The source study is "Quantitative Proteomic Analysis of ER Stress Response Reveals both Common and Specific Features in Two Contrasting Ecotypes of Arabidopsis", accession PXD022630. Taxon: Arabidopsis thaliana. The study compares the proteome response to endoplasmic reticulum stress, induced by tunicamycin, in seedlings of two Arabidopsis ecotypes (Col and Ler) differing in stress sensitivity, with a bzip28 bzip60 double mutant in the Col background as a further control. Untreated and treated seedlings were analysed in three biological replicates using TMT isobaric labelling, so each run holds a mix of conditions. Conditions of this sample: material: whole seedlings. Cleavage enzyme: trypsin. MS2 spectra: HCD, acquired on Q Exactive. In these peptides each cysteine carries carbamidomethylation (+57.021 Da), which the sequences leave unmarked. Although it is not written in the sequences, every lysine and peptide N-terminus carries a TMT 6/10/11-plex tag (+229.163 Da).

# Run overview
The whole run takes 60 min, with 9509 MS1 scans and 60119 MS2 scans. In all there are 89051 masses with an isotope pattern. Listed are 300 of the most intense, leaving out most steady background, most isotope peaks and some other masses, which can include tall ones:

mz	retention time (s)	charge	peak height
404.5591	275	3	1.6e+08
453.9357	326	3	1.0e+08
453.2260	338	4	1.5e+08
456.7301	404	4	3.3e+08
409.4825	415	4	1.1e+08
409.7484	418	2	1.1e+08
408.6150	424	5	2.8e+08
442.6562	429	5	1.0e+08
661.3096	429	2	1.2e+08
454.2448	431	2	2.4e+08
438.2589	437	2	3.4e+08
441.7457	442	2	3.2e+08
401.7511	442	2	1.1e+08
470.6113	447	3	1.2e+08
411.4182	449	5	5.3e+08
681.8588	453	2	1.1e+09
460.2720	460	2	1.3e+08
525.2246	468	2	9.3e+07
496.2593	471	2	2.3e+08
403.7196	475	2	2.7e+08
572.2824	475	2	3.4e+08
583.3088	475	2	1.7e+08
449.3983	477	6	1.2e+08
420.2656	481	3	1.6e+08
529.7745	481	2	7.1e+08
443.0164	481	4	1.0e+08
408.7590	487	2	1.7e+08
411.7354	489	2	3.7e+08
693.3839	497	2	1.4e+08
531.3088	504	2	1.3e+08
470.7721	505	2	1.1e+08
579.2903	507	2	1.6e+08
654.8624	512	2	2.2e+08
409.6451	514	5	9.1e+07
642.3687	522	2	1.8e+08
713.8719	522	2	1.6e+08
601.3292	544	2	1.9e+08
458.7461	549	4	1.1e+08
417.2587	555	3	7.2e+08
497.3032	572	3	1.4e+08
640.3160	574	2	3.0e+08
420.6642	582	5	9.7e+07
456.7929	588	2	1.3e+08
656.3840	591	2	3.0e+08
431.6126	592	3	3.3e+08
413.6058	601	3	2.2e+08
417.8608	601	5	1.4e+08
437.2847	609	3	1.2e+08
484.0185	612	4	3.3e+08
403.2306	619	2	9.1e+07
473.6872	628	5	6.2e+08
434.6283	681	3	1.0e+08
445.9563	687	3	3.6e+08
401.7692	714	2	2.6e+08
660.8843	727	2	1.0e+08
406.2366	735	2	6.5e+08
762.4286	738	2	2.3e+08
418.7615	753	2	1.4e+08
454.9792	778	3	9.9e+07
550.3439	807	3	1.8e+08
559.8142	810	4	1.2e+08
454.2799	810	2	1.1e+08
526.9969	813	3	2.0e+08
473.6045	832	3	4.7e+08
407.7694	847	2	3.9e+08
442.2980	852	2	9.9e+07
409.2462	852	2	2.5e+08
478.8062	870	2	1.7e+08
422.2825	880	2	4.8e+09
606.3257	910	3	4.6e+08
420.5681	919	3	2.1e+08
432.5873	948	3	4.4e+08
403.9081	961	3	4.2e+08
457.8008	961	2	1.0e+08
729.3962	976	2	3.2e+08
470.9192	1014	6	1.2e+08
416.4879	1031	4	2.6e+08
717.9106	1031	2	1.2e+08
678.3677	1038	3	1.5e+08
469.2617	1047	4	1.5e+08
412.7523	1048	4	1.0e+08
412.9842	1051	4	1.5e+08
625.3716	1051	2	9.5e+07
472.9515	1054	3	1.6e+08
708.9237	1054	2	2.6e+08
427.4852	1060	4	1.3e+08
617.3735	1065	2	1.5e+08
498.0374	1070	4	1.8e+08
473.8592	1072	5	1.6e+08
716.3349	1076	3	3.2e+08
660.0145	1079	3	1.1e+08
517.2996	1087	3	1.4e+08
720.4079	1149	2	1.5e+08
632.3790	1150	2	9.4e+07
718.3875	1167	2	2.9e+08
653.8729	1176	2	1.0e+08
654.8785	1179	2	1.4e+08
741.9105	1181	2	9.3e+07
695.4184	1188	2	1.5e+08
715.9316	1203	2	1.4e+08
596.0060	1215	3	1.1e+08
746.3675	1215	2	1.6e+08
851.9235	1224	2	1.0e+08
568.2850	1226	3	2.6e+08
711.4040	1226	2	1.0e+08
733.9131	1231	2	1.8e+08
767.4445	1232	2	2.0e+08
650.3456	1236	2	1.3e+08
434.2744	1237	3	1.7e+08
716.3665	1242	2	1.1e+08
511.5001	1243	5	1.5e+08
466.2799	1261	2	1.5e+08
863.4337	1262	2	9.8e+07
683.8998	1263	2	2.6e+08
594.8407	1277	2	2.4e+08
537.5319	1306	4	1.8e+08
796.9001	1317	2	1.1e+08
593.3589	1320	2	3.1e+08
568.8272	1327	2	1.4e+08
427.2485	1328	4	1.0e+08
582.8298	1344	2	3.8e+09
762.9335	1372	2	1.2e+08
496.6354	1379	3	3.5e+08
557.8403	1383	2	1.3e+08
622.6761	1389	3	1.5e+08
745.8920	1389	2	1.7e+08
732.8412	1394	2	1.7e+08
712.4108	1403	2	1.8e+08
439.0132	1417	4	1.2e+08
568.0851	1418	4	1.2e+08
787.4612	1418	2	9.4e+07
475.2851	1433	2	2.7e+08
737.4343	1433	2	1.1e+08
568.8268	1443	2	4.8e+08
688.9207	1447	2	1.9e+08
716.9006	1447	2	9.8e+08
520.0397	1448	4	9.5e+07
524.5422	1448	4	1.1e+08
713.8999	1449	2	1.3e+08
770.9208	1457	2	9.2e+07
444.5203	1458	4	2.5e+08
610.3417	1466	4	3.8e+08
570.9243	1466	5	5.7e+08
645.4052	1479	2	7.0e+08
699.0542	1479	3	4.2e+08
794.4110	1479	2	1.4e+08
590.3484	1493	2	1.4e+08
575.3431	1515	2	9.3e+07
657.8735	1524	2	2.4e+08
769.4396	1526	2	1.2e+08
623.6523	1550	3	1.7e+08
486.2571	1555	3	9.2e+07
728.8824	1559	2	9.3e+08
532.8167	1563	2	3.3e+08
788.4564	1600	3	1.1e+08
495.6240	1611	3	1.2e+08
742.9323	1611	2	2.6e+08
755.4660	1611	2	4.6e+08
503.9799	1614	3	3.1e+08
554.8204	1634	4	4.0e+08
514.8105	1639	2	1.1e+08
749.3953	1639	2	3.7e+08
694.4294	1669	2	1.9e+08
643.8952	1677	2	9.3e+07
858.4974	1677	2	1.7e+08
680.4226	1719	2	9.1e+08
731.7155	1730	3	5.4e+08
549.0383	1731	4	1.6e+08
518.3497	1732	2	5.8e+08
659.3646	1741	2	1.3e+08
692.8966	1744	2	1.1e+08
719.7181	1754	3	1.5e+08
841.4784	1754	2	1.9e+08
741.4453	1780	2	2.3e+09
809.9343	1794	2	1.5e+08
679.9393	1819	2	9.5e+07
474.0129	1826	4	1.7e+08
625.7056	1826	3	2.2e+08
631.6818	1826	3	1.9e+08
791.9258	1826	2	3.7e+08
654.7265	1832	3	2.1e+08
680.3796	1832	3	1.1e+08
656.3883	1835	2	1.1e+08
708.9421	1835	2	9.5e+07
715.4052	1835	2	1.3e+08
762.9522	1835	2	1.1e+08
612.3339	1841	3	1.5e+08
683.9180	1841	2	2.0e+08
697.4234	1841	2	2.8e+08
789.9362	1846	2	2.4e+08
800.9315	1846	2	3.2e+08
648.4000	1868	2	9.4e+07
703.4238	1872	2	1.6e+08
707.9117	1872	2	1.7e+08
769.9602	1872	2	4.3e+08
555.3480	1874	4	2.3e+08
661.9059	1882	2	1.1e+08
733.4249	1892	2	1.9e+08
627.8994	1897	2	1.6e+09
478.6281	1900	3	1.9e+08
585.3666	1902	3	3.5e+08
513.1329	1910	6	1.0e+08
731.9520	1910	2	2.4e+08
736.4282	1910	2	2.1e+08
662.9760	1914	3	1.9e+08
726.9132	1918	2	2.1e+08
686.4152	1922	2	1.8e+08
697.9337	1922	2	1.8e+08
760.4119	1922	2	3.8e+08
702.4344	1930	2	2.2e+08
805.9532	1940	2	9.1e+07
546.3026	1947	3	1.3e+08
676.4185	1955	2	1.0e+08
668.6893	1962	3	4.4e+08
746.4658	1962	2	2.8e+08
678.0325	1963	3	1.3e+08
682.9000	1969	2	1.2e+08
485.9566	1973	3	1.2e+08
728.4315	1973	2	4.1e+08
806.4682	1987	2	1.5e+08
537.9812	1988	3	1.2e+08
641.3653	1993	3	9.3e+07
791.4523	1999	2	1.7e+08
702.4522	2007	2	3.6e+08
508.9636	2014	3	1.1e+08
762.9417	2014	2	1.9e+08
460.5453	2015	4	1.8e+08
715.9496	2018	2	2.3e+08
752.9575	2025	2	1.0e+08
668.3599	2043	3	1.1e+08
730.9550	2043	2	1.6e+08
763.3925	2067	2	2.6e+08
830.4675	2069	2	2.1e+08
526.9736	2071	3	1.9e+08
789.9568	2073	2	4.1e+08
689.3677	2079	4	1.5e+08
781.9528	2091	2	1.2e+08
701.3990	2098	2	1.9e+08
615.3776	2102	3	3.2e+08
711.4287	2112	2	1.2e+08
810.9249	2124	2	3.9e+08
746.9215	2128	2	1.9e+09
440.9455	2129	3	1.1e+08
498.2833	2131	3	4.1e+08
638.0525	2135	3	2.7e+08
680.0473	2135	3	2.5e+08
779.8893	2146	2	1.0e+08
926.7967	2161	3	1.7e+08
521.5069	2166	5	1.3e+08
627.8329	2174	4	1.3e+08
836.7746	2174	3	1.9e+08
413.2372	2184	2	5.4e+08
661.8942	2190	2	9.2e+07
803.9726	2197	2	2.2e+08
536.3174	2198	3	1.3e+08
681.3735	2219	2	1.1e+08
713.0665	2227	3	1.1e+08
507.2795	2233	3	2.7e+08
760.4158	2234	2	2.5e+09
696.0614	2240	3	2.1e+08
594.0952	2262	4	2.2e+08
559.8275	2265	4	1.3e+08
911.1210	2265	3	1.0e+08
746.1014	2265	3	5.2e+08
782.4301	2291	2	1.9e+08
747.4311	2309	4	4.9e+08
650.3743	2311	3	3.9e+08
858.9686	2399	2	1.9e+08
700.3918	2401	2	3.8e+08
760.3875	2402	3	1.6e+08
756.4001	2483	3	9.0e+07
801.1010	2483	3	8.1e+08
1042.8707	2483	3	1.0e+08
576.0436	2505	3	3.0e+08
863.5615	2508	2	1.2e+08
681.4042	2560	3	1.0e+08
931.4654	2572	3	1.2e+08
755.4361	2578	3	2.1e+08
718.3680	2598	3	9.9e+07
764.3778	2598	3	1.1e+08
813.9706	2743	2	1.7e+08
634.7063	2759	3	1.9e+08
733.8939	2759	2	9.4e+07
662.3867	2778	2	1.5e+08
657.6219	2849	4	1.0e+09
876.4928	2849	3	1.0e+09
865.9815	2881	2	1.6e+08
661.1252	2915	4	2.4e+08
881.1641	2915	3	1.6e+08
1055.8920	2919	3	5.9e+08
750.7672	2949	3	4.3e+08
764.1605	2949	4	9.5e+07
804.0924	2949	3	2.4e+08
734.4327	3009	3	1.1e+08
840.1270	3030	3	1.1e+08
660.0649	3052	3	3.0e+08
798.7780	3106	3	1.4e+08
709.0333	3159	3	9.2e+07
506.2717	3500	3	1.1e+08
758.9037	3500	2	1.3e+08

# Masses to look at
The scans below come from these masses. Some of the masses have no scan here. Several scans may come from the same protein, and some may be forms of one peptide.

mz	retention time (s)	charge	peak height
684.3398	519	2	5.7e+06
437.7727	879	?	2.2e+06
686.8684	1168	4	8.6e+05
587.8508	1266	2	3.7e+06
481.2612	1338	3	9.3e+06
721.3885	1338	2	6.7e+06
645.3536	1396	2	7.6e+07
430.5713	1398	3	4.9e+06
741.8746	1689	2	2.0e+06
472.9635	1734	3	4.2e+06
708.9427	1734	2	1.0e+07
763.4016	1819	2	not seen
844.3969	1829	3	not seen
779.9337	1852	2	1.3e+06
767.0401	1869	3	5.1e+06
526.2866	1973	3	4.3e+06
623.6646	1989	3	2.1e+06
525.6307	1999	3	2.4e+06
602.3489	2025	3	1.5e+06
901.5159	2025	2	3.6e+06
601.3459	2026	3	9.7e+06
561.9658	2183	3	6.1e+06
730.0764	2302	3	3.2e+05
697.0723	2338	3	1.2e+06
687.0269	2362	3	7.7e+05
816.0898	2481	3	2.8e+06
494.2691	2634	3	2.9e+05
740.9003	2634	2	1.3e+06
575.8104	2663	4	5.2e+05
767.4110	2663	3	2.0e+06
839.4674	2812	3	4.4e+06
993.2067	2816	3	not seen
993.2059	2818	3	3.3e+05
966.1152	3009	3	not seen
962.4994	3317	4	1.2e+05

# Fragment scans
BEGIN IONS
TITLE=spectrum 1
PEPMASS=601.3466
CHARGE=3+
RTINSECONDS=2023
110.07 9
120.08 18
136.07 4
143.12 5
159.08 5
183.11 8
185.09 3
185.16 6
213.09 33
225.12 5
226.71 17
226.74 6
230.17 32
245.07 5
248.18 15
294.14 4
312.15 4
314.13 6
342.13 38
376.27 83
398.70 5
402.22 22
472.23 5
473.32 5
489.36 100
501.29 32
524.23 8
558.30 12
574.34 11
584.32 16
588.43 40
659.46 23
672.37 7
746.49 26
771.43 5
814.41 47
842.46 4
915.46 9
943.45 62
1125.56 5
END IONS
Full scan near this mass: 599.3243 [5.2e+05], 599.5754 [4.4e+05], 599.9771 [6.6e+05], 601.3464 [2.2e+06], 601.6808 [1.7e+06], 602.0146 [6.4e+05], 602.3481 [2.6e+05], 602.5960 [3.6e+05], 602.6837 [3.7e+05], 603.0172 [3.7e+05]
Ranking:
  GDVTPDELSAVIK (99%)
Ions assigned: int. SA = 159.08; int. PD-CO = 185.09; int. PD = 213.09; intact tag = 230.17; int. DE = 245.07; int. TPD = 314.13; int. PDE = 342.13; y1 = 376.27; b2 = 402.22; y2 = 489.36; b3 = 501.29; b4-H2O = 584.32; y3 = 588.43; y4 = 659.46; y5 = 746.49; b6 = 814.41; a7 = 915.46; b7 = 943.45; b9-H2O = 1125.56

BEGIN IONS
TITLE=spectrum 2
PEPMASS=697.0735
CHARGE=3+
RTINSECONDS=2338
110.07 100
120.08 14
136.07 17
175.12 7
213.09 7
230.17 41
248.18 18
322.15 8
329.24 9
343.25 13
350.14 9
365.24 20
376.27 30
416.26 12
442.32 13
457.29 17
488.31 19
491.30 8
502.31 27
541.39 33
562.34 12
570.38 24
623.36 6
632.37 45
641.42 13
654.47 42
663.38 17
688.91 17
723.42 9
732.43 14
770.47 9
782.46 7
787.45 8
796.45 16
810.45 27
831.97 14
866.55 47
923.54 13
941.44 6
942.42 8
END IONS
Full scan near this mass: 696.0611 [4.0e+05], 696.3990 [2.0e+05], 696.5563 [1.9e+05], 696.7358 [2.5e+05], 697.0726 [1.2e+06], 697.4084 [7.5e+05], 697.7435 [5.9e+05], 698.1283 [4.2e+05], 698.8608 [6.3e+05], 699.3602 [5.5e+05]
Ranking:
  IVVIPDHYIFTADK (99%)
Ions assigned: H immonium = 110.07; F immonium = 120.08; Y immonium = 136.07; int. PD = 213.09; intact tag = 230.17; b1 = 343.25; int. PDH = 350.14; y1 = 376.27; b2 = 442.32; y2 = 491.30; b7 2+ = 502.31; b3 = 541.39; y3 = 562.34; b4 = 654.47; y4 = 663.38; y5 = 810.45; b6 = 866.55; y6 = 923.54

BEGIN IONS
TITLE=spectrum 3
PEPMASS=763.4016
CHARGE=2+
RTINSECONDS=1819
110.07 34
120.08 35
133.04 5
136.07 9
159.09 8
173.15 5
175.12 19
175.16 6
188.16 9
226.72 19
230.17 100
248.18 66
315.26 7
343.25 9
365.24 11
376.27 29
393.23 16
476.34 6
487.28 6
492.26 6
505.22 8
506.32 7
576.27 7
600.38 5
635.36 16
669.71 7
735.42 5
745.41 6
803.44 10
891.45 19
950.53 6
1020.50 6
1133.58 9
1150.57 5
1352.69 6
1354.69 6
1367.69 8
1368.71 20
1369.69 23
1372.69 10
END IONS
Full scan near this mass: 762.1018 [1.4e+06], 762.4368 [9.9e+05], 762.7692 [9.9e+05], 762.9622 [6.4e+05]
Ranking:
  YLEPAFCIQR (99%)
Ions assigned: F immonium = 120.08; C(cam) immonium = 133.04; Y immonium = 136.07; y1 = 175.12; intact tag = 230.17; a1 = 365.24; b1 = 393.23; b2 = 506.32; b3 = 635.36; b5 = 803.44; y7 = 891.45; b6 = 950.53; y8 = 1020.50; y9 = 1133.58

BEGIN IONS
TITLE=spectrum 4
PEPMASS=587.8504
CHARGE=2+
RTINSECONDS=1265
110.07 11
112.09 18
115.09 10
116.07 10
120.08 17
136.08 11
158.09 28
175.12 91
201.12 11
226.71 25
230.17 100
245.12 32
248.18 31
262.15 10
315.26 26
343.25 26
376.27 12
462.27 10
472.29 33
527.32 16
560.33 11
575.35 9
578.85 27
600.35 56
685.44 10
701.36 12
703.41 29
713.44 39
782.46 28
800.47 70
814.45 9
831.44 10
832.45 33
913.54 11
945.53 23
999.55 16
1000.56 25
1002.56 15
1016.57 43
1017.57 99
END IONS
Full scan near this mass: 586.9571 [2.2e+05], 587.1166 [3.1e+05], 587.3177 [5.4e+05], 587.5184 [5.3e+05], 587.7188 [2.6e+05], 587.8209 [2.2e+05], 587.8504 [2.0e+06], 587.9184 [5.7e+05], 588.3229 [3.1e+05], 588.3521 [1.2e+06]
Ranking:
  LEQLSISR (99%)
Ions assigned: R-NH3 immonium = 112.09; y1-NH3 = 158.09; y1 = 175.12; int. LS = 201.12; intact tag = 230.17; y2-NH3 = 245.12; y2 = 262.15; a1 = 315.26; b1 = 343.25; y4 = 462.27; b2 = 472.29; y5 = 575.35; precursor-H2O 2+ = 578.85; b3 = 600.35; a4 = 685.44; y6 = 703.41; b4 = 713.44; b5-H2O = 782.46; b5 = 800.47; y7 = 832.45

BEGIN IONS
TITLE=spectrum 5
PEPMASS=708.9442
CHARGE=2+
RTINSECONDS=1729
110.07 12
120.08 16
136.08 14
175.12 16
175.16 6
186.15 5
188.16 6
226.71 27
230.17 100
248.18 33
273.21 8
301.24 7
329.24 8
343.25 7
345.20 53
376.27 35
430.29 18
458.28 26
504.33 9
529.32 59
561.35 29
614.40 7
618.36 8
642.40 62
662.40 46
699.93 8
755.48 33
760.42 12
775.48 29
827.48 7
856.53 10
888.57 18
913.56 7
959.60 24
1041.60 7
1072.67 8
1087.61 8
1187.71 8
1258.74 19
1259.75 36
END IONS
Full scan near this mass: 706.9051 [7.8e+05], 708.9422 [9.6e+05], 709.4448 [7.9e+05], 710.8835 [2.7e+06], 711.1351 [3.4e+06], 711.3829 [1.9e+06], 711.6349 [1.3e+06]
Ranking:
  DIALITGQK (99%)
Ions assigned: intact tag = 230.17; b1 = 345.20; y1 = 376.27; a2 = 430.29; b2 = 458.28; y2 = 504.33; b3 = 529.32; y3 = 561.35; a4 = 614.40; b4 = 642.40; y4 = 662.40; precursor-H2O 2+ = 699.93; b5 = 755.48; y5 = 775.48; b6 = 856.53; y6 = 888.57; b7 = 913.56; y7 = 959.60; b8 = 1041.60

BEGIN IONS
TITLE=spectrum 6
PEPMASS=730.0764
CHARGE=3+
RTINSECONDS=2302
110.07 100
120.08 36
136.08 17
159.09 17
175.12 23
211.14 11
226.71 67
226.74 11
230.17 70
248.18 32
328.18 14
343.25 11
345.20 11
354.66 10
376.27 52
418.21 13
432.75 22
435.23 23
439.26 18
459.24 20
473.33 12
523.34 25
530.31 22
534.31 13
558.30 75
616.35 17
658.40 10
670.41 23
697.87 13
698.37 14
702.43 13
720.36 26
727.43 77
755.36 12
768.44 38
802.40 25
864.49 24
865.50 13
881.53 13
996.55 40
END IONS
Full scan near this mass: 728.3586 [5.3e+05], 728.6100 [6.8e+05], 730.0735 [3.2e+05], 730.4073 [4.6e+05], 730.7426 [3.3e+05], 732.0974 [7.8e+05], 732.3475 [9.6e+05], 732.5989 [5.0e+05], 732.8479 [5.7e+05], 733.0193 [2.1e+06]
Ranking:
  DNVPLIDVTQHGFFK (99%)
Ions assigned: H immonium = 110.07; F immonium = 120.08; int. PL = 211.14; intact tag = 230.17; int. IDV = 328.18; b1 = 345.20; y1 = 376.27; y5 2+ = 432.75; int. PLID = 439.26; b2 = 459.24; y2 = 523.34; a3 = 530.31; b3 = 558.30; y3 = 670.41; y4 = 727.43; b5 = 768.44; y5 = 864.49; y13 2+ = 865.50; b6 = 881.53; b7 = 996.55

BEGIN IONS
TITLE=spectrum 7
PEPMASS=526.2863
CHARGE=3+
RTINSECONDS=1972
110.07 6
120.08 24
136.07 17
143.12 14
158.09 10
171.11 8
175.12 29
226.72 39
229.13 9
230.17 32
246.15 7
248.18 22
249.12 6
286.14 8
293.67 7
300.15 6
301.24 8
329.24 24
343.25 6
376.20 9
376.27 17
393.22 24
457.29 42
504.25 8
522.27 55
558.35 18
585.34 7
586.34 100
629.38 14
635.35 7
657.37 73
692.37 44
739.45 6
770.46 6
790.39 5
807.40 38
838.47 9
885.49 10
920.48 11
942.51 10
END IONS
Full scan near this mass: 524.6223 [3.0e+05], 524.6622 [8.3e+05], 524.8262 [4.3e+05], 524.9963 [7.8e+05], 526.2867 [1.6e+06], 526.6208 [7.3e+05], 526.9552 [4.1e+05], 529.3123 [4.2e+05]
Ranking:
  VQEAIDGIEFAR (50%)
  VQEALDGIEFAR (50%)
I/L variants: identical fragment masses.
Ions assigned for the first candidate: F immonium = 120.08; int. GI-CO = 143.12; y1-NH3 = 158.09; int. GI = 171.11; y1 = 175.12; y2-NH3 = 229.13; intact tag = 230.17; y2 = 246.15; int. IDG = 286.14; int. AID = 300.15; a1 = 301.24; b1 = 329.24; y3-NH3 = 376.20; y3 = 393.22; b2 = 457.29; y4-H2O = 504.25; y4 = 522.27; a3 = 558.35; b3 = 586.34; a4 = 629.38; y5 = 635.35; b4 = 657.37; y6 = 692.37; b5 = 770.46; y7 = 807.40; b6 = 885.49; y8 = 920.48; b7 = 942.51

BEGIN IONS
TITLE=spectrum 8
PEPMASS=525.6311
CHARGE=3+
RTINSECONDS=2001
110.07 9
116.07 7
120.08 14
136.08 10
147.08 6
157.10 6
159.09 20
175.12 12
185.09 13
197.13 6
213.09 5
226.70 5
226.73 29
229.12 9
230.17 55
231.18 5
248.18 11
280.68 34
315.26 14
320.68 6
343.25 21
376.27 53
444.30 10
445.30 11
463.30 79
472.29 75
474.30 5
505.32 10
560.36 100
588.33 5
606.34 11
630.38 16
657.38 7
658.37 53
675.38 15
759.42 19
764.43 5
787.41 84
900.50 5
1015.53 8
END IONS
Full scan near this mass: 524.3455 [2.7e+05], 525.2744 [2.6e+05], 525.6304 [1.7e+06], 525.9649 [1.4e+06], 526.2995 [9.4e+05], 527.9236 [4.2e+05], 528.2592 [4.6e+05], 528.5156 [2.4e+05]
Ranking:
  LEWEIDPSK (99%)
Ions assigned: int. PS-CO = 157.10; W immonium = 159.09; int. PS = 185.09; int. DP = 213.09; int. ID = 229.12; intact tag = 230.17; intact tag M+1 = 231.18; y3 2+ = 280.68; a1 = 315.26; b1 = 343.25; y1 = 376.27; a2 = 444.30; y2-H2O = 445.30; y2 = 463.30; b2 = 472.29; y3 = 560.36; a3 = 630.38; y4-H2O = 657.38; b3 = 658.37; y4 = 675.38; a4 = 759.42; b4 = 787.41; b5 = 900.50; b6 = 1015.53

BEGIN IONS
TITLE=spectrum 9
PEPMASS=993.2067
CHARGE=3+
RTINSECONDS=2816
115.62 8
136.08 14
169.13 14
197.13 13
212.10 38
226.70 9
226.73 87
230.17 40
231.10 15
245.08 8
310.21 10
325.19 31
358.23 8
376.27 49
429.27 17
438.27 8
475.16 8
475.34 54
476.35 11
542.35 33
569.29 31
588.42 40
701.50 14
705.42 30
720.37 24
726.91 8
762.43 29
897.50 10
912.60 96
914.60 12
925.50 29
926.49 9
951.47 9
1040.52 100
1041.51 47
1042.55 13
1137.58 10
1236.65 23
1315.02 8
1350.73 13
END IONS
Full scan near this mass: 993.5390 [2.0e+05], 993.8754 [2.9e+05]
Ranking:
  QALYGYDPVLTEEDLEPNIIVK (99%)
Ions assigned: Y immonium = 136.08; int. PV-CO = 169.13; int. PV = 197.13; int. PN = 212.10; intact tag = 230.17; int. TE = 231.10; int. ED = 245.08; int. PVL = 310.21; int. PNI = 325.19; b1 = 358.23; y1 = 376.27; b2 = 429.27; int. PNII = 438.27; int. TEED = 475.16; y2 = 475.34; y2 M+1 = 476.35; b3 = 542.35; y3 = 588.42; y4 = 701.50; b4 = 705.42; b5 = 762.43; a6 = 897.50; y6 = 912.60; b6 = 925.50; b6 M+1 = 926.49; b7 = 1040.52; b7 M+1 = 1041.51; b8 = 1137.58; b9 = 1236.65

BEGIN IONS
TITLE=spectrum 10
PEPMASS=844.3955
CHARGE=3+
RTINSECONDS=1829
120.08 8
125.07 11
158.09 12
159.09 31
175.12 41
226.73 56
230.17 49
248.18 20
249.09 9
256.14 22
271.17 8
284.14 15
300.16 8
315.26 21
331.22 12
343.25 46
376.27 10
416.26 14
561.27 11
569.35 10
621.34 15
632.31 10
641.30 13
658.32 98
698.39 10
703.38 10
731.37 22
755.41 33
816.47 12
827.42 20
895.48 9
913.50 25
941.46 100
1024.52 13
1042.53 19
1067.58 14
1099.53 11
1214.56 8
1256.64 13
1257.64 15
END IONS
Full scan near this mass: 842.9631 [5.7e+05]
Ranking:
  IPEEGWTM(ox)QDGTPWPGNNTR (98%)
Ions assigned: y1-NH3 = 158.09; W immonium = 159.09; y1 = 175.12; intact tag = 230.17; int. TM(ox) = 249.09; int. PW-CO = 256.14; int. PW = 284.14; a1 = 315.26; b1 = 343.25; y5 = 561.27; b3 = 569.35; y6-NH3 = 641.30; y6 = 658.32; b4 = 698.39; b5 = 755.41; a6 = 913.50; b6 = 941.46; b7-H2O = 1024.52; b7 = 1042.53; y10 = 1099.53; y11 = 1214.56

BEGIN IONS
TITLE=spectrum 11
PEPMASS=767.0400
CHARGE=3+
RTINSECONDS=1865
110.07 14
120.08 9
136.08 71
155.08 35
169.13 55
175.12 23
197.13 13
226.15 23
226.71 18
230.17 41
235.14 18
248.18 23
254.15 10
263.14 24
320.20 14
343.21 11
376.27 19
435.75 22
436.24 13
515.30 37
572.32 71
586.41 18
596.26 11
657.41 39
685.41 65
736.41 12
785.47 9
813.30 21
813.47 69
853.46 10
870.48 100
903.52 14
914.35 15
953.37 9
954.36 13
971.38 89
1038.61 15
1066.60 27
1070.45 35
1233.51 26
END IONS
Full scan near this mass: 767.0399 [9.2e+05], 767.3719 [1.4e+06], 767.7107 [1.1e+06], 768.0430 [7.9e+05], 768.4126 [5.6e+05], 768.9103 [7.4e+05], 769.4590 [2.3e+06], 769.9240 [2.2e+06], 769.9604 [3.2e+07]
Ranking:
  GLDGIQGPVYVGTGCCFNR (99%)
Ions assigned: F immonium = 120.08; Y immonium = 136.08; int. GP = 155.08; int. PV-CO = 169.13; y1 = 175.12; int. PV = 197.13; intact tag = 230.17; int. VY-CO = 235.14; int. GPV = 254.15; int. VY = 263.14; b3 = 515.30; b4 = 572.32; y4 = 596.26; a5 = 657.41; b5 = 685.41; a6 = 785.47; y6 = 813.30; b6 = 813.47; b7-NH3 = 853.46; b7 = 870.48; y7 = 914.35; y8-H2O = 953.37; y8-NH3 = 954.36; y8 = 971.38; a9 = 1038.61; b9 = 1066.60; y9 = 1070.45; y10 = 1233.51

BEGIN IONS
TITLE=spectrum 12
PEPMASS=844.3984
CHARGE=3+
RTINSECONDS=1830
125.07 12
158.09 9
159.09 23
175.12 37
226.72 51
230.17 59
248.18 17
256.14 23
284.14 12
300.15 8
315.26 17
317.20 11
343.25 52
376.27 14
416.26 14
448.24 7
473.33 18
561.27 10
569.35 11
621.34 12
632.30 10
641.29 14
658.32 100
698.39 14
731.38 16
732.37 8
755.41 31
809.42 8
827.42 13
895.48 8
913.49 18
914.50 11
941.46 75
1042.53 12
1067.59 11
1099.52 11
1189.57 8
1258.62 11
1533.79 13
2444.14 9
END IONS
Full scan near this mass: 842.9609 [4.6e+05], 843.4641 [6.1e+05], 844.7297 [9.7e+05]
Same precursor as scan 10 and at about the same time. The peaks in common include scan 10's b3, b4, b5, b7, y1, y5, y6 and y10.
Ranking:
  IPEEGWTM(ox)QDGTPWPGNNTR (99%)
Ions assigned: y1-NH3 = 158.09; W immonium = 159.09; y1 = 175.12; intact tag = 230.17; int. PW-CO = 256.14; int. PW = 284.14; a1 = 315.26; b1 = 343.25; y5 = 561.27; b3 = 569.35; y6-NH3 = 641.29; y6 = 658.32; b4 = 698.39; b5 = 755.41; b7 = 1042.53; y10 = 1099.52; b8 = 1189.57

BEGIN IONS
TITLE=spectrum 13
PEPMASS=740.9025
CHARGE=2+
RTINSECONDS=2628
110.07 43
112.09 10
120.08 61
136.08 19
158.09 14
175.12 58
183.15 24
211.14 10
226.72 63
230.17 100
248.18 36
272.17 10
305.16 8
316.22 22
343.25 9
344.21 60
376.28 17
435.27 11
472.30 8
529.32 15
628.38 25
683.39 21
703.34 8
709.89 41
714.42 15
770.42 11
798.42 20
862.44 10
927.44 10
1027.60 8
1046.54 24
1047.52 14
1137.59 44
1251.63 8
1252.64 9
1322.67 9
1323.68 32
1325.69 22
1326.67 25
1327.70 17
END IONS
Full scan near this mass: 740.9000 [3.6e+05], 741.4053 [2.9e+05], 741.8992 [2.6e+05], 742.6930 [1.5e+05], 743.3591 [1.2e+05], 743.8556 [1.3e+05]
Ranking:
  NPLESFELFR (99%)
Ions assigned: R-NH3 immonium = 112.09; F immonium = 120.08; y1-NH3 = 158.09; y1 = 175.12; intact tag = 230.17; y2-NH3 = 305.16; a1 = 316.22; b1 = 344.21; y3 = 435.27; b4 = 683.39; b5 = 770.42; y6 = 798.42; y7 = 927.44; b7 = 1046.54; y9 = 1137.59

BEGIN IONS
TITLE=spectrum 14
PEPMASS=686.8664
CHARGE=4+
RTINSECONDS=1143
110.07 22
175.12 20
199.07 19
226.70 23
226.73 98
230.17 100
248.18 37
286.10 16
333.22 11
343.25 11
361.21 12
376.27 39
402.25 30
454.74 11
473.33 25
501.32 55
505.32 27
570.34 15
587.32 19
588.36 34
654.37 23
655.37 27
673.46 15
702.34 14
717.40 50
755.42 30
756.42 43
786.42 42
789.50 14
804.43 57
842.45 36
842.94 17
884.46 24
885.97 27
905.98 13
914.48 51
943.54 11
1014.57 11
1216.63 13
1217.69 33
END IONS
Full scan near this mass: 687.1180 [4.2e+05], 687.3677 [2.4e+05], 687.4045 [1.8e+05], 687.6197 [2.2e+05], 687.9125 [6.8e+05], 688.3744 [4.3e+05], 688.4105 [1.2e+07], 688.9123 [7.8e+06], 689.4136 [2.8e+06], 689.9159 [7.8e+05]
Ranking:
  TAVSESLGSGDGNKVESYEK (99%)
Ions assigned: intact tag = 230.17; y1 = 376.27; b2 = 402.25; a3 = 473.33; b3 = 501.32; y2 = 505.32; b4-H2O = 570.34; b4 = 588.36; b5 = 717.40; y4 = 755.42; y9 2+ = 756.42; b6-H2O = 786.42; b6 = 804.43; y11 2+ = 842.45; y11 2+ M+1 = 842.94; y5 = 884.46; y12 2+ = 885.97; y13-NH3 2+ = 905.98; y13 2+ = 914.48

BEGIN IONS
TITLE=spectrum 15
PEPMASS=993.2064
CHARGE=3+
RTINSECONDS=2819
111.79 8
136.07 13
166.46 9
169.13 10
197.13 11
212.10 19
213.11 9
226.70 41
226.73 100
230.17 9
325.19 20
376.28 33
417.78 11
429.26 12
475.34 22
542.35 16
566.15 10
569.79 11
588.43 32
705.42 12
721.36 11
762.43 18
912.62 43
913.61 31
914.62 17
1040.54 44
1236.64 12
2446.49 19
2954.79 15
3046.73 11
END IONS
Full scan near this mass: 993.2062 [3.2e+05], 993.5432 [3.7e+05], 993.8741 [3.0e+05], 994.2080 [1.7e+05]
The same precursor as scan 9 and at about the same time. Shared peaks include scan 9's b4, b5, b7, b9, y1, y2, y3 and y6.
Ranking:
  QALYGYDPVLTEEDLEPNIIVK (90%)
Ions assigned: Y immonium = 136.07; int. PV-CO = 169.13; int. PV = 197.13; int. PN = 212.10; intact tag = 230.17; int. PNI = 325.19; y1 = 376.28; b2 = 429.26; y2 = 475.34; b3 = 542.35; y3 = 588.43; b4 = 705.42; b5 = 762.43; y6 = 912.62; b7 = 1040.54; b9 = 1236.64

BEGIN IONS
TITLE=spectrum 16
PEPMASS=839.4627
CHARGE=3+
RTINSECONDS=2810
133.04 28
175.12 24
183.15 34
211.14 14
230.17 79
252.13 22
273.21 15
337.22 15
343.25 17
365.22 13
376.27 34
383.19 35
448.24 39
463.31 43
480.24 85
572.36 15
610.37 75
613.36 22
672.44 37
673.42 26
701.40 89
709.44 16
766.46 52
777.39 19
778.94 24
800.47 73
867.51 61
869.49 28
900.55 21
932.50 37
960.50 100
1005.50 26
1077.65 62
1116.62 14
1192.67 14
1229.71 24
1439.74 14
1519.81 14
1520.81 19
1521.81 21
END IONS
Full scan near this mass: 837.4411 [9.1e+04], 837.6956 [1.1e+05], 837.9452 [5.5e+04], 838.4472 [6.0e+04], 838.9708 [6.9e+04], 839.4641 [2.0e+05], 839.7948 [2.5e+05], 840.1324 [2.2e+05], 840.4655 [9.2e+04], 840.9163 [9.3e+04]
Ranking:
  LAGTEVCPPGLDPITGVFSK (99%)
Ions assigned: C(cam) immonium = 133.04; int. PI-CO = 183.15; int. PI = 211.14; intact tag = 230.17; int. PPG = 252.13; b1 = 343.25; int. PPGL = 365.22; y1 = 376.27; int. PGLD = 383.19; y2 = 463.31; int. PPGLD = 480.24; b4 = 572.36; y3 = 610.37; b5 = 701.40; y4 = 709.44; y5 = 766.46; y13 2+ = 778.94; b6 = 800.47; y6 = 867.51; a7 = 932.50; b7 = 960.50; y8 = 1077.65; y9 = 1192.67; b12 = 1439.74

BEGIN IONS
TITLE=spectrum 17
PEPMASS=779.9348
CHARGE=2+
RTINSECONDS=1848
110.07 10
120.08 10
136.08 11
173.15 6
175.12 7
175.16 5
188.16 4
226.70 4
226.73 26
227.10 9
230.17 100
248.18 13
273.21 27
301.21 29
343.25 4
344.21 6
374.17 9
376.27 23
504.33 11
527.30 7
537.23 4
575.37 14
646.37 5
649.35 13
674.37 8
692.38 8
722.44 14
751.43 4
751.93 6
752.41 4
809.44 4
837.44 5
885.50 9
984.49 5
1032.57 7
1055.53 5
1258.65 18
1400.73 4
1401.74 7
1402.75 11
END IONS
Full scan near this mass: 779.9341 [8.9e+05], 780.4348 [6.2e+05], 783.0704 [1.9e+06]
Ranking:
  APEFYFAQK (99%)
Ions assigned: F immonium = 120.08; Y immonium = 136.08; int. PE = 227.10; intact tag = 230.17; a1 = 273.21; b1 = 301.21; int. PEF = 374.17; y1 = 376.27; y2 = 504.33; b3 = 527.30; int. PEFY = 537.23; y3 = 575.37; a4 = 646.37; b4 = 674.37; y4 = 722.44; a5 = 809.44; b5 = 837.44; y5 = 885.50; b6 = 984.49; y6 = 1032.57; b7 = 1055.53; y8 = 1258.65

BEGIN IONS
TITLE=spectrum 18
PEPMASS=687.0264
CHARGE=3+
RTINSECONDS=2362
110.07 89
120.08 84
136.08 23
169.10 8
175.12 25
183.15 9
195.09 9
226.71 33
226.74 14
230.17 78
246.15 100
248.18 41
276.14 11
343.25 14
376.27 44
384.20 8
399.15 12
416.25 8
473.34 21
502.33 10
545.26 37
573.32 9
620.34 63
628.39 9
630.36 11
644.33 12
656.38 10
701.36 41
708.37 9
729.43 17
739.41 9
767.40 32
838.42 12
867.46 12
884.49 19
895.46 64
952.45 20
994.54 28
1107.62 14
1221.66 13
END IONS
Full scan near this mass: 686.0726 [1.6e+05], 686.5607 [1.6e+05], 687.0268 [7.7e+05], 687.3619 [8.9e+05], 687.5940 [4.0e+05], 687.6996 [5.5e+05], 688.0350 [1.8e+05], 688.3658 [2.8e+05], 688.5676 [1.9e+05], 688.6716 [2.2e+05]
Ranking:
  WGFFQVLNHGVPSDAR (99%)
Ions assigned: H immonium = 110.07; F immonium = 120.08; y1 = 175.12; int. HG = 195.09; intact tag = 230.17; y2 = 246.15; int. FQ = 276.14; b1 = 416.25; y5 = 545.26; b3 = 620.34; y6 = 644.33; y7 = 701.36; b10 2+ = 708.37; a4 = 739.41; b4 = 767.40; y8 = 838.42; a5 = 867.46; b5 = 895.46; y9 = 952.45; b6 = 994.54; b7 = 1107.62; b8 = 1221.66

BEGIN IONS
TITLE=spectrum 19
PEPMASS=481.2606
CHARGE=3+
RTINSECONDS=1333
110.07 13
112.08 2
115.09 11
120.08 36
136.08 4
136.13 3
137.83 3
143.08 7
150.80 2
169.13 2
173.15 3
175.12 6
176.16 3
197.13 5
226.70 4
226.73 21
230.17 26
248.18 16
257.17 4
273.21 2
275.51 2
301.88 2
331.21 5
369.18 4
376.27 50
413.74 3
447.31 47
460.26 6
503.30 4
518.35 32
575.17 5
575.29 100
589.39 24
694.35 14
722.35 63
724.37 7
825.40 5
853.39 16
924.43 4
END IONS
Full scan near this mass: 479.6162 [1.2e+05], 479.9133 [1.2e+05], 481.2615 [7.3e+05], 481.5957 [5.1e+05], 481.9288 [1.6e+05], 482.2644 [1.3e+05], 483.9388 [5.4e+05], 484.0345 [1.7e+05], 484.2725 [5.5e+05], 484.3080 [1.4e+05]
Ranking:
  TEDFMAAAK (99%)
Ions assigned: int. AA-CO = 115.09; F immonium = 120.08; int. AA = 143.08; intact tag = 230.17; b1 = 331.21; y1 = 376.27; y2 = 447.31; b2 = 460.26; y3 = 518.35; b3 = 575.29; y4 = 589.39; a4 = 694.35; b4 = 722.35; a5 = 825.40; b5 = 853.39; b6 = 924.43

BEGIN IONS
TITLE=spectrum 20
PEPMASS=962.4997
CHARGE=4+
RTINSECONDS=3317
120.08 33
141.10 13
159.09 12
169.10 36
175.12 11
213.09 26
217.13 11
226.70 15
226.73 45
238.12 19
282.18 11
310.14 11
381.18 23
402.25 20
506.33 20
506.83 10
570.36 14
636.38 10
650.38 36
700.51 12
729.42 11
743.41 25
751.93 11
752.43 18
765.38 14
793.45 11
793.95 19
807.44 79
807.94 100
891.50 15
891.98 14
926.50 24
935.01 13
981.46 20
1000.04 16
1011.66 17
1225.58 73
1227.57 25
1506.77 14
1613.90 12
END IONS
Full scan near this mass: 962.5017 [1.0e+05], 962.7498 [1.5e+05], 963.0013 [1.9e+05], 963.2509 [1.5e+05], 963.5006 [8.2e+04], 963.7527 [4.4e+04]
Ranking:
  LKPVDQCWQPASFLPDPALPFSEFTDQVR (99%)
Ions assigned: F immonium = 120.08; int. PA-CO = 141.10; W immonium = 159.09; int. PA = 169.10; y1 = 175.12; int. PD = 213.09; int. PAL = 282.18; int. PDP = 310.14; int. PDPA = 381.18; y3 = 402.25; b5 2+ = 506.33; b5 2+ M+1 = 506.83; b6 2+ = 570.36; b7 2+ = 650.38; b2 = 700.51; b8 2+ = 743.41; y6 = 765.38; b9 2+ = 807.44; b9 2+ M+1 = 807.94; b11 2+ = 891.50; b12-NH3 2+ = 926.50; b12 2+ = 935.01; y8 = 981.46; b13-NH3 2+ = 1000.04; b5 = 1011.66; y10 = 1225.58; y13 = 1506.77; b9 = 1613.90

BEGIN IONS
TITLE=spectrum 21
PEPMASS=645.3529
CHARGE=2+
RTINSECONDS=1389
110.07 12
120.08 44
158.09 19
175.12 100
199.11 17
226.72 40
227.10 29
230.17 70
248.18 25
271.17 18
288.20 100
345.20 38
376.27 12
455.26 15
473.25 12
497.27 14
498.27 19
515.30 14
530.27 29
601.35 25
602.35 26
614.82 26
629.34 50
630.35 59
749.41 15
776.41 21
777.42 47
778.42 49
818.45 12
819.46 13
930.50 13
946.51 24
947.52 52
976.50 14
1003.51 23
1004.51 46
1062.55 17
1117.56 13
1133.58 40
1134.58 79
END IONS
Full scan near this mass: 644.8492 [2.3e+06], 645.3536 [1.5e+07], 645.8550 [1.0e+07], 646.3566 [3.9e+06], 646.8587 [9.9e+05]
Ranking:
  DQGVFPEIR (99%)
Ions assigned: F immonium = 120.08; y1-NH3 = 158.09; y1 = 175.12; intact tag = 230.17; y2-NH3 = 271.17; y2 = 288.20; b1 = 345.20; b2 = 473.25; y4-NH3 = 497.27; b3 = 530.27; a4 = 601.35; b4 = 629.34; b5 = 776.41

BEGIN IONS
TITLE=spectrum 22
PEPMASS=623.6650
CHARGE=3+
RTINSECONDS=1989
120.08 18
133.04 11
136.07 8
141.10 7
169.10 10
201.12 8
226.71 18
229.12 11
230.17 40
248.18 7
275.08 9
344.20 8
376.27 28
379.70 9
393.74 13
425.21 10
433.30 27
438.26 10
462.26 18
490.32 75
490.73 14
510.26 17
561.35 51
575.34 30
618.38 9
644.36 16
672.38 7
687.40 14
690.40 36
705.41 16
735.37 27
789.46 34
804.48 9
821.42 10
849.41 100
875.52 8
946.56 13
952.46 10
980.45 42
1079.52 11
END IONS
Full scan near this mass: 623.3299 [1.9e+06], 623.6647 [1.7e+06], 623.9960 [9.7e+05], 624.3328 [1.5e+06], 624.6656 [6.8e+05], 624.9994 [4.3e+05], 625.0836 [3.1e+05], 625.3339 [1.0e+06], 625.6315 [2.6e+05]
Ranking:
  MTLCNMVVEAGGK via the M+1 peak (99%)
Ions assigned: C(cam) immonium = 133.04; int. VE-CO = 201.12; int. VE = 229.12; intact tag = 230.17; int. CN = 275.08; y1 = 376.27; y2 = 433.30; b2 = 462.26; y3 = 490.32; y4 = 561.35; b3 = 575.34; y5-H2O = 672.38; y5 = 690.40; b4 = 735.37; y6 = 789.46; a5 = 821.42; b5 = 849.41; a6 = 952.46; b6 = 980.45; b7 = 1079.52

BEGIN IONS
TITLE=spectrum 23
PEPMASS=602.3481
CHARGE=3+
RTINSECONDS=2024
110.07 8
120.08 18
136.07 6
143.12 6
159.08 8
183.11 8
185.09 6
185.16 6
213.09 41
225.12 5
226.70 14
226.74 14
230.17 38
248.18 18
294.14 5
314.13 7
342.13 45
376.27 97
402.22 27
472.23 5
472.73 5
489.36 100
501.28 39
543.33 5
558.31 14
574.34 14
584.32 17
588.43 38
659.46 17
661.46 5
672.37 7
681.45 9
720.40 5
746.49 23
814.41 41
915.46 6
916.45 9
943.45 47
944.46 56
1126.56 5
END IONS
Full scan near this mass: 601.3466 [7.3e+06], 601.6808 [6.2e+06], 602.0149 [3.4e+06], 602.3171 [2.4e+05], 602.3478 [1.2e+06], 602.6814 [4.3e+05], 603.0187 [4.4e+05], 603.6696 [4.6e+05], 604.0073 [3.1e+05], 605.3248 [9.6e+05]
Ranking:
  GDVTPDELSAVIK via the M+3 peak (99%)
Ions assigned: int. SA = 159.08; int. PD-CO = 185.09; int. PD = 213.09; intact tag = 230.17; int. TPD = 314.13; int. PDE = 342.13; y1 = 376.27; b2 = 402.22; y2 = 489.36; b3 = 501.28; b4-H2O = 584.32; y3 = 588.43; y4 = 659.46; y5 = 746.49; b6 = 814.41; a7 = 915.46; a7 M+1 = 916.45; b7 = 943.45; b7 M+1 = 944.46

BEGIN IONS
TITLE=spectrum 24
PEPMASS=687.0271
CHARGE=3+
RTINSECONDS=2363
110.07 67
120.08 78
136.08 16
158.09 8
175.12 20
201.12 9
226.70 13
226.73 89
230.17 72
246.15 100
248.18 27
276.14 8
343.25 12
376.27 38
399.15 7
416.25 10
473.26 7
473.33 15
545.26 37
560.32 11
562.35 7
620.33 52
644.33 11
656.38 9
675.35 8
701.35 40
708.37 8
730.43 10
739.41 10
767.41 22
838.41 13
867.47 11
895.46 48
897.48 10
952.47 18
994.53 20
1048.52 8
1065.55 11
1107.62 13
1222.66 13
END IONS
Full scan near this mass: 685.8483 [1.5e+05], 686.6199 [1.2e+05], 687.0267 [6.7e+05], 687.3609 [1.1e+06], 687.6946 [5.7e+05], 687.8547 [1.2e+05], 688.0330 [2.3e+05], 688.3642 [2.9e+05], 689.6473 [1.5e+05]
The same precursor as scan 18 and at about the same time. The peaks in common include scan 18's b10 2+, y1, y2, y5, y6, y7, y8 and y9.
Ranking:
  WGFFQVLNHGVPSDAR (99%)
Ions assigned: H immonium = 110.07; F immonium = 120.08; y1-NH3 = 158.09; y1 = 175.12; intact tag = 230.17; y2 = 246.15; int. FQ = 276.14; b1 = 416.25; y5 = 545.26; b3 = 620.33; y6 = 644.33; y7 = 701.35; b10 2+ = 708.37; a4 = 739.41; b4 = 767.41; y8 = 838.41; a5 = 867.47; b5 = 895.46; y9 = 952.47; b6 = 994.53; y10-NH3 = 1048.52; y10 = 1065.55; b7 = 1107.62

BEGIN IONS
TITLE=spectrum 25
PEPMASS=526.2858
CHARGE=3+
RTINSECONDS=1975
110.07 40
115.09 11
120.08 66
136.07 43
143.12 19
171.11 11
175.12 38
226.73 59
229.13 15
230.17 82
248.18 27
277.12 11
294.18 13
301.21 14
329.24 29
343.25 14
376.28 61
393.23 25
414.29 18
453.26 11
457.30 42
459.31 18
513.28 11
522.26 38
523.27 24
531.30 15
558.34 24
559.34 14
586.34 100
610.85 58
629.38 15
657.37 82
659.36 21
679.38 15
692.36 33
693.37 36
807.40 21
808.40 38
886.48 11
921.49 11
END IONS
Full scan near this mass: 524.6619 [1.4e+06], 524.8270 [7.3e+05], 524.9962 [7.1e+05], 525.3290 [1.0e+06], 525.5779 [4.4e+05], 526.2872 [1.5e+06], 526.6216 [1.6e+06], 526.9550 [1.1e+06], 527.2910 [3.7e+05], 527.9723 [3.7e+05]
Ranking:
  VQEAIDGIEFAR (50%)
  VQEALDGIEFAR (50%)
I/L variants: identical fragment masses.
Ions assigned for the first candidate: F immonium = 120.08; int. GI-CO = 143.12; int. GI = 171.11; y1 = 175.12; y2-NH3 = 229.13; intact tag = 230.17; int. EF = 277.12; b1 = 329.24; y3 = 393.23; b2 = 457.30; y4 = 522.26; y4 M+1 = 523.27; a3 = 558.34; a3 M+1 = 559.34; b3 = 586.34; a4 = 629.38; b4 = 657.37; y6 = 692.36; y7 = 807.40

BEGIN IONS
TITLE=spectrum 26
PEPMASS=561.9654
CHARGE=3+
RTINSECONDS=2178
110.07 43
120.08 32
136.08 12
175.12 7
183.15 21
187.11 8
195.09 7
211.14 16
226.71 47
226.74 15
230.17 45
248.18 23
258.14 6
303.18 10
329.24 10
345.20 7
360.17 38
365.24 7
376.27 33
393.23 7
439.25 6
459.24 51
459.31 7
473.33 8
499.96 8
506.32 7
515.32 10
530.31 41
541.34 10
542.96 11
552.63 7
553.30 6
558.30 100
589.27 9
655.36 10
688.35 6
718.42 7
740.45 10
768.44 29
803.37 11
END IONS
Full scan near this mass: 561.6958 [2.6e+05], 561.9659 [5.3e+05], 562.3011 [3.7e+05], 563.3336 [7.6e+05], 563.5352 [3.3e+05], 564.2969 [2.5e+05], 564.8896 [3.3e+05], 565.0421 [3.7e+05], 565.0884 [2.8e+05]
Against scan 6, this peptide measures about 504.33 Da lighter. Recurring here: scan 6's b1, b2, b3 and b5.
Ranking:
  DNVPLIDVTQHGF (99%)
Ions assigned: H immonium = 110.07; F immonium = 120.08; int. PL-CO = 183.15; int. HG = 195.09; int. PL = 211.14; intact tag = 230.17; b1 = 345.20; y3 = 360.17; int. PLID = 439.25; b2 = 459.24; a3 = 530.31; b3 = 558.30; y5 = 589.27; b4 = 655.36; a5 = 740.45; b5 = 768.44; y7 = 803.37

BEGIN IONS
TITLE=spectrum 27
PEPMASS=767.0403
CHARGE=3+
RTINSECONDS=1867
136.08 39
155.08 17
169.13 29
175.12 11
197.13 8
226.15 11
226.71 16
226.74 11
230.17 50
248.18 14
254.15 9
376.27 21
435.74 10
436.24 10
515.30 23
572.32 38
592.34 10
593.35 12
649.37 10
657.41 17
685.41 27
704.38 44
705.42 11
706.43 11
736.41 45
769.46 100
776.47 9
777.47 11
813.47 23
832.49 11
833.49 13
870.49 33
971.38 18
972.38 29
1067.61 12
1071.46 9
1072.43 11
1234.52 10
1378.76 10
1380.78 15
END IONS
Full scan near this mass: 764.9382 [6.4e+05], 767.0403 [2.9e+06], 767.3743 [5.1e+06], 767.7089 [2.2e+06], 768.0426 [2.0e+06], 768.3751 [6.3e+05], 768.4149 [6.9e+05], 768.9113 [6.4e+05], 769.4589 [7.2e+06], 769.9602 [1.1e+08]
The same precursor as scan 11 and at about the same time. Recurring here: scan 11's b3, b4, b5, b6, b7, y1 and y8.
Ranking:
  GLDGIQGPVYVGTGCCFNR (90%)
Ions assigned: Y immonium = 136.08; y1 = 175.12; intact tag = 230.17; int. GPV = 254.15; b3 = 515.30; b4 = 572.32; a5 = 657.41; b5 = 685.41; b6 = 813.47; b7 = 870.49; y8 = 971.38

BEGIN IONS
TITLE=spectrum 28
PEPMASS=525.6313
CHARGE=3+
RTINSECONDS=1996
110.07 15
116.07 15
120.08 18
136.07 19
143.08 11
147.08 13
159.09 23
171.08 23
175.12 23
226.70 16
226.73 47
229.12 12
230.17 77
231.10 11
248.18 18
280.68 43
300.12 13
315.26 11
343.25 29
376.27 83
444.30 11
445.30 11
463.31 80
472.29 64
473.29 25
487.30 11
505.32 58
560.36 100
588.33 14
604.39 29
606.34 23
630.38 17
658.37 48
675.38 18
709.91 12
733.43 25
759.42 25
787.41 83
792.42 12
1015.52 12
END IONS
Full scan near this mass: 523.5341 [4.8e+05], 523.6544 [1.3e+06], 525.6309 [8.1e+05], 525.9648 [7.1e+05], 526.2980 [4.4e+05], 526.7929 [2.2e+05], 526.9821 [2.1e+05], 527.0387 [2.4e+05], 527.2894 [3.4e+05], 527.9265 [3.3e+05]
Same precursor as scan 8 and at about the same time. The peaks in common include that scan's b3, b4, b6, y1, y2, y3, y3 2+ and y4.
Ranking:
  LEWEIDPSK (99%)
Ions assigned: W immonium = 159.09; int. ID = 229.12; intact tag = 230.17; y3 2+ = 280.68; int. DPS = 300.12; a1 = 315.26; b1 = 343.25; y1 = 376.27; a2 = 444.30; y2-H2O = 445.30; y2 = 463.31; b2 = 472.29; b2 M+1 = 473.29; y3 = 560.36; a3 = 630.38; b3 = 658.37; y4 = 675.38; a4 = 759.42; b4 = 787.41; b6 = 1015.52

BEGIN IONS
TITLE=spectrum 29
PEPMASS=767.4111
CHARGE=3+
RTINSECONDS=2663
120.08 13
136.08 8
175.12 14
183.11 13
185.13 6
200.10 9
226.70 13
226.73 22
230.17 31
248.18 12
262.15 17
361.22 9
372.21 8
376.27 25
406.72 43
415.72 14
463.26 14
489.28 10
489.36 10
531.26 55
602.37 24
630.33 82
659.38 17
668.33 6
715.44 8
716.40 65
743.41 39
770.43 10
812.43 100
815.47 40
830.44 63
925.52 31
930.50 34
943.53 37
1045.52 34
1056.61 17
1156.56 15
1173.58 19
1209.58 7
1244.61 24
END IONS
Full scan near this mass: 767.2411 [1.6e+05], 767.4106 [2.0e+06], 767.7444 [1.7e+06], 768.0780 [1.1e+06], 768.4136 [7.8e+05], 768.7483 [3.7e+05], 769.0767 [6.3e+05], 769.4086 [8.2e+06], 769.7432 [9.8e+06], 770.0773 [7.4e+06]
Ranking:
  DADVISLLAQDDVGGLQVSR (99%)
Ions assigned: y1 = 175.12; int. LA = 185.13; int. AQ = 200.10; intact tag = 230.17; y2 = 262.15; y3 = 361.22; y4 = 489.28; b3 = 531.26; y5 = 602.37; b4 = 630.33; y6 = 659.38; y7 = 716.40; b5 = 743.41; b6-H2O = 812.43; y8 = 815.47; b6 = 830.44; b7-H2O = 925.52; y9 = 930.50; b7 = 943.53; y10 = 1045.52; b8 = 1056.61; y11-NH3 = 1156.56; y11 = 1173.58; y12 = 1244.61

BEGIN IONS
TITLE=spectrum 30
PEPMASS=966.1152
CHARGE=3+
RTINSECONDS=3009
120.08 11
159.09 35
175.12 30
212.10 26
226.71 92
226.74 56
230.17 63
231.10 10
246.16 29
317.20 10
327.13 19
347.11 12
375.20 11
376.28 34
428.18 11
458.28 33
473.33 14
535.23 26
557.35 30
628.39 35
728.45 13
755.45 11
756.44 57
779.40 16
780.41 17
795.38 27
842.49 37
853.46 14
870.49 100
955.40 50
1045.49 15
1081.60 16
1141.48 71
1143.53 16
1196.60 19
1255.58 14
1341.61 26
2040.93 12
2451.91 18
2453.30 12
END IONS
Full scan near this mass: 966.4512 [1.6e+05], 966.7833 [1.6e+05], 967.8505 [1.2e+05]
Ranking:
  IDVAQNPNDTEESIWCFICEAR (99%)
Ions assigned: F immonium = 120.08; W immonium = 159.09; y1 = 175.12; int. NP = 212.10; intact tag = 230.17; int. TE = 231.10; y2 = 246.16; int. PND = 327.13; int. WC = 347.11; y3 = 375.20; int. PNDT = 428.18; b2 = 458.28; y4 = 535.23; b3 = 557.35; b4 = 628.39; a5 = 728.45; b5 = 756.44; y6 = 795.38; a6 = 842.49; b6-NH3 = 853.46; b6 = 870.49; y7 = 955.40; b8 = 1081.60; y8 = 1141.48; b9 = 1196.60; y10 = 1341.61

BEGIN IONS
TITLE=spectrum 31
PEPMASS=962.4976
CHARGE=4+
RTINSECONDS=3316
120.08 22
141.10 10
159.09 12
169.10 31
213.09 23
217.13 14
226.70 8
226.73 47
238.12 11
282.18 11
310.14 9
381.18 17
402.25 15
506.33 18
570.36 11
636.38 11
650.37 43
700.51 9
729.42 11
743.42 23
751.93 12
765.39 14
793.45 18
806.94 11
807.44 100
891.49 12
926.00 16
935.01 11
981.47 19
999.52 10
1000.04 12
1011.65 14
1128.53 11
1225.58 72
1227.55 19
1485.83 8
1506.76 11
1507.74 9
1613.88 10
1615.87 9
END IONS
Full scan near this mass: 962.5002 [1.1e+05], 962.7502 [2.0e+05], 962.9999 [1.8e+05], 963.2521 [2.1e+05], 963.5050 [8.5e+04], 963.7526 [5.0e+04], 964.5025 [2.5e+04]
Same precursor as scan 20 and at about the same time. Shared peaks include that scan's b9 2+, b11 2+, b12 2+, y3, y6, y8, y10 and y13.
Ranking:
  LKPVDQCWQPASFLPDPALPFSEFTDQVR (99%)
Ions assigned: F immonium = 120.08; int. PA-CO = 141.10; W immonium = 159.09; int. PA = 169.10; int. PD = 213.09; int. PAL = 282.18; int. PDP = 310.14; int. PDPA = 381.18; y3 = 402.25; b5 2+ = 506.33; b6 2+ = 570.36; b7 2+ = 650.37; b2 = 700.51; b8 2+ = 743.42; y6 = 765.39; b9 2+ = 807.44; b11 2+ = 891.49; b12-H2O 2+ = 926.00; b12 2+ = 935.01; y8 = 981.47; b13-H2O 2+ = 999.52; b13-NH3 2+ = 1000.04; b5 = 1011.65; y9 = 1128.53; y10 = 1225.58; b8 = 1485.83; y13 = 1506.76; b9 = 1613.88

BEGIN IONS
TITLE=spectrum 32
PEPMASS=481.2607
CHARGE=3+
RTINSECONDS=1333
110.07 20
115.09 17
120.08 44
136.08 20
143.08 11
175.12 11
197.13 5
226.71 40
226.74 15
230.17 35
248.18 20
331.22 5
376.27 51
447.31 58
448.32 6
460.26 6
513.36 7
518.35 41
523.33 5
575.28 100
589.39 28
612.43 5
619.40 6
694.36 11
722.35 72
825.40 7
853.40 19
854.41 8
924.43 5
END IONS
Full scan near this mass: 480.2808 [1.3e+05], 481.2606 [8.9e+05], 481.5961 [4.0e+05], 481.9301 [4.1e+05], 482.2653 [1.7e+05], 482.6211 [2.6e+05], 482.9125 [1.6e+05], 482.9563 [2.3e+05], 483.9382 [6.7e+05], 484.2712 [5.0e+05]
The same precursor as scan 19 and at about the same time. Recurring here: scan 19's b3, b4, b5, b6, y1, y2, y3 and y4.
Ranking:
  TEDFMAAAK (99%)
Ions assigned: int. AA-CO = 115.09; F immonium = 120.08; int. AA = 143.08; intact tag = 230.17; b1 = 331.22; y1 = 376.27; y2 = 447.31; y2 M+1 = 448.32; b2 = 460.26; y3 = 518.35; b3 = 575.28; y4 = 589.39; a4 = 694.36; b4 = 722.35; a5 = 825.40; b5 = 853.40; b5 M+1 = 854.41; b6 = 924.43

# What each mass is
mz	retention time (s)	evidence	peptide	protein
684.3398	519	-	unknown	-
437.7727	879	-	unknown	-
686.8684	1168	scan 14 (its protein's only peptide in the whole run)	TAVSESLGSGDGNKVESYEK	SYNO (rests on one peptide)
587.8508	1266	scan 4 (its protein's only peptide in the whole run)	LEQLSISR	F13G24.110 (rests on one peptide)
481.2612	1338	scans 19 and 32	TEDFMAAAK	IIL1
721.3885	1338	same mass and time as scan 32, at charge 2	TEDFMAAAK	IIL1
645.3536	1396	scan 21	DQGVFPEIR	RPL5
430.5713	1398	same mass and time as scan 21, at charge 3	DQGVFPEIR	RPL5
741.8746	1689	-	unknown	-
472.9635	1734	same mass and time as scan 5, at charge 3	DIALITGQK	RPL5
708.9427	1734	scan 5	DIALITGQK	RPL5
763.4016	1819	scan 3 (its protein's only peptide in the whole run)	YLEPAFCIQR	UPL6 (rests on one peptide)
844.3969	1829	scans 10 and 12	IPEEGWTM(ox)QDGTPWPGNNTR	CESA1
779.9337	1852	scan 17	APEFYFAQK	CESA1
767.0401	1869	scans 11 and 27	GLDGIQGPVYVGTGCCFNR	CESA1 (or a close relative)
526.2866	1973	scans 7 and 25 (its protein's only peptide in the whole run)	VQEAIDGIEFAR (I or L uncertain)	Beta-D-xylosidase (A0A7G2FHC2) (or a close relative) (rests on one peptide)
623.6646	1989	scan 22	MTLCNMVVEAGGK via the M+1 peak	IIL1
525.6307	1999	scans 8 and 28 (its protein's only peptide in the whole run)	LEWEIDPSK	CBC2 (rests on one peptide)
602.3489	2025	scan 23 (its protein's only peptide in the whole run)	GDVTPDELSAVIK via the M+3 peak	Uncharacterized protein (A0A178VSE0) (rests on one peptide)
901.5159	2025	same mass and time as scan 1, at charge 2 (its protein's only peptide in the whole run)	GDVTPDELSAVIK	Uncharacterized protein (A0A178VSE0) (rests on one peptide)
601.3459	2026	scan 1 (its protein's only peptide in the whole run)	GDVTPDELSAVIK	Uncharacterized protein (A0A178VSE0) (rests on one peptide)
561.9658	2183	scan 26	DNVPLIDVTQHGF	RPL27AB (or a close relative)
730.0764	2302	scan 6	DNVPLIDVTQHGFFK	RPL27AB (or a close relative)
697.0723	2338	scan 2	IVVIPDHYIFTADK	IIL1
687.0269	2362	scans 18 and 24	WGFFQVLNHGVPSDAR	2-OXOGLUTARATE
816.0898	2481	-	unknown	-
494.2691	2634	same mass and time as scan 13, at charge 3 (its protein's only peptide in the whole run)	NPLESFELFR	AAE18 (rests on one peptide)
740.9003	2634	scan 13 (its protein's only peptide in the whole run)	NPLESFELFR	AAE18 (rests on one peptide)
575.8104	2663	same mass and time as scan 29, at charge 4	DADVISLLAQDDVGGLQVSR	2-OXOGLUTARATE
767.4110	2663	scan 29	DADVISLLAQDDVGGLQVSR	2-OXOGLUTARATE
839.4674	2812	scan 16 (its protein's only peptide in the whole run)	LAGTEVCPPGLDPITGVFSK	CXE2 (rests on one peptide)
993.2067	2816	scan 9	QALYGYDPVLTEEDLEPNIIVK	CESA1 (or a close relative)
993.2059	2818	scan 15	QALYGYDPVLTEEDLEPNIIVK	CESA1 (or a close relative)
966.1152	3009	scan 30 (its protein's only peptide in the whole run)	IDVAQNPNDTEESIWCFICEAR	At3g05625 (Q8GUK5) (rests on one peptide)
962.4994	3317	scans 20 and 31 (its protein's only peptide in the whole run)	LKPVDQCWQPASFLPDPALPFSEFTDQVR	S-ACP-DES6 (rests on one peptide)

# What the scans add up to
- Scans 2, 19, 22 and 32: 3 peptides of 3-isopropylmalate dehydratase large subunit, chloroplastic (IIL1, Q94AR8). These scans cover residues 126-139, 288-300 and 381-389 of its 509 residues.
- Scans 5 and 21: 2 peptides of Large ribosomal subunit protein uL5c (RPL5, O04603). These scans cover residues 111-119 and 189-197 of its 262 residues.
- Scans 6 and 26: 2 peptides of Large ribosomal subunit protein uL15y (RPL27AB, Q9LR33). These scans cover residues 93-107 of its 146 residues. Each could also come from a close relative.
- Scans 9, 10, 11, 12, 15, 17 and 27: 4 peptides of Cellulose synthase A catalytic subunit 1 [UDP-forming] (CESA1, O48946). These scans cover residues 428-436, 476-495 and 620-660 of its 1081 residues. 2 of the peptides could also come from a close relative.
- Scans 18, 24 and 29: 2 peptides of 2-oxoglutarate (2OG) and Fe(II)-dependent oxygenase superfamily protein (2-OXOGLUTARATE, Q9LJ65). These scans cover residues 56-71 and 219-238 of its 349 residues.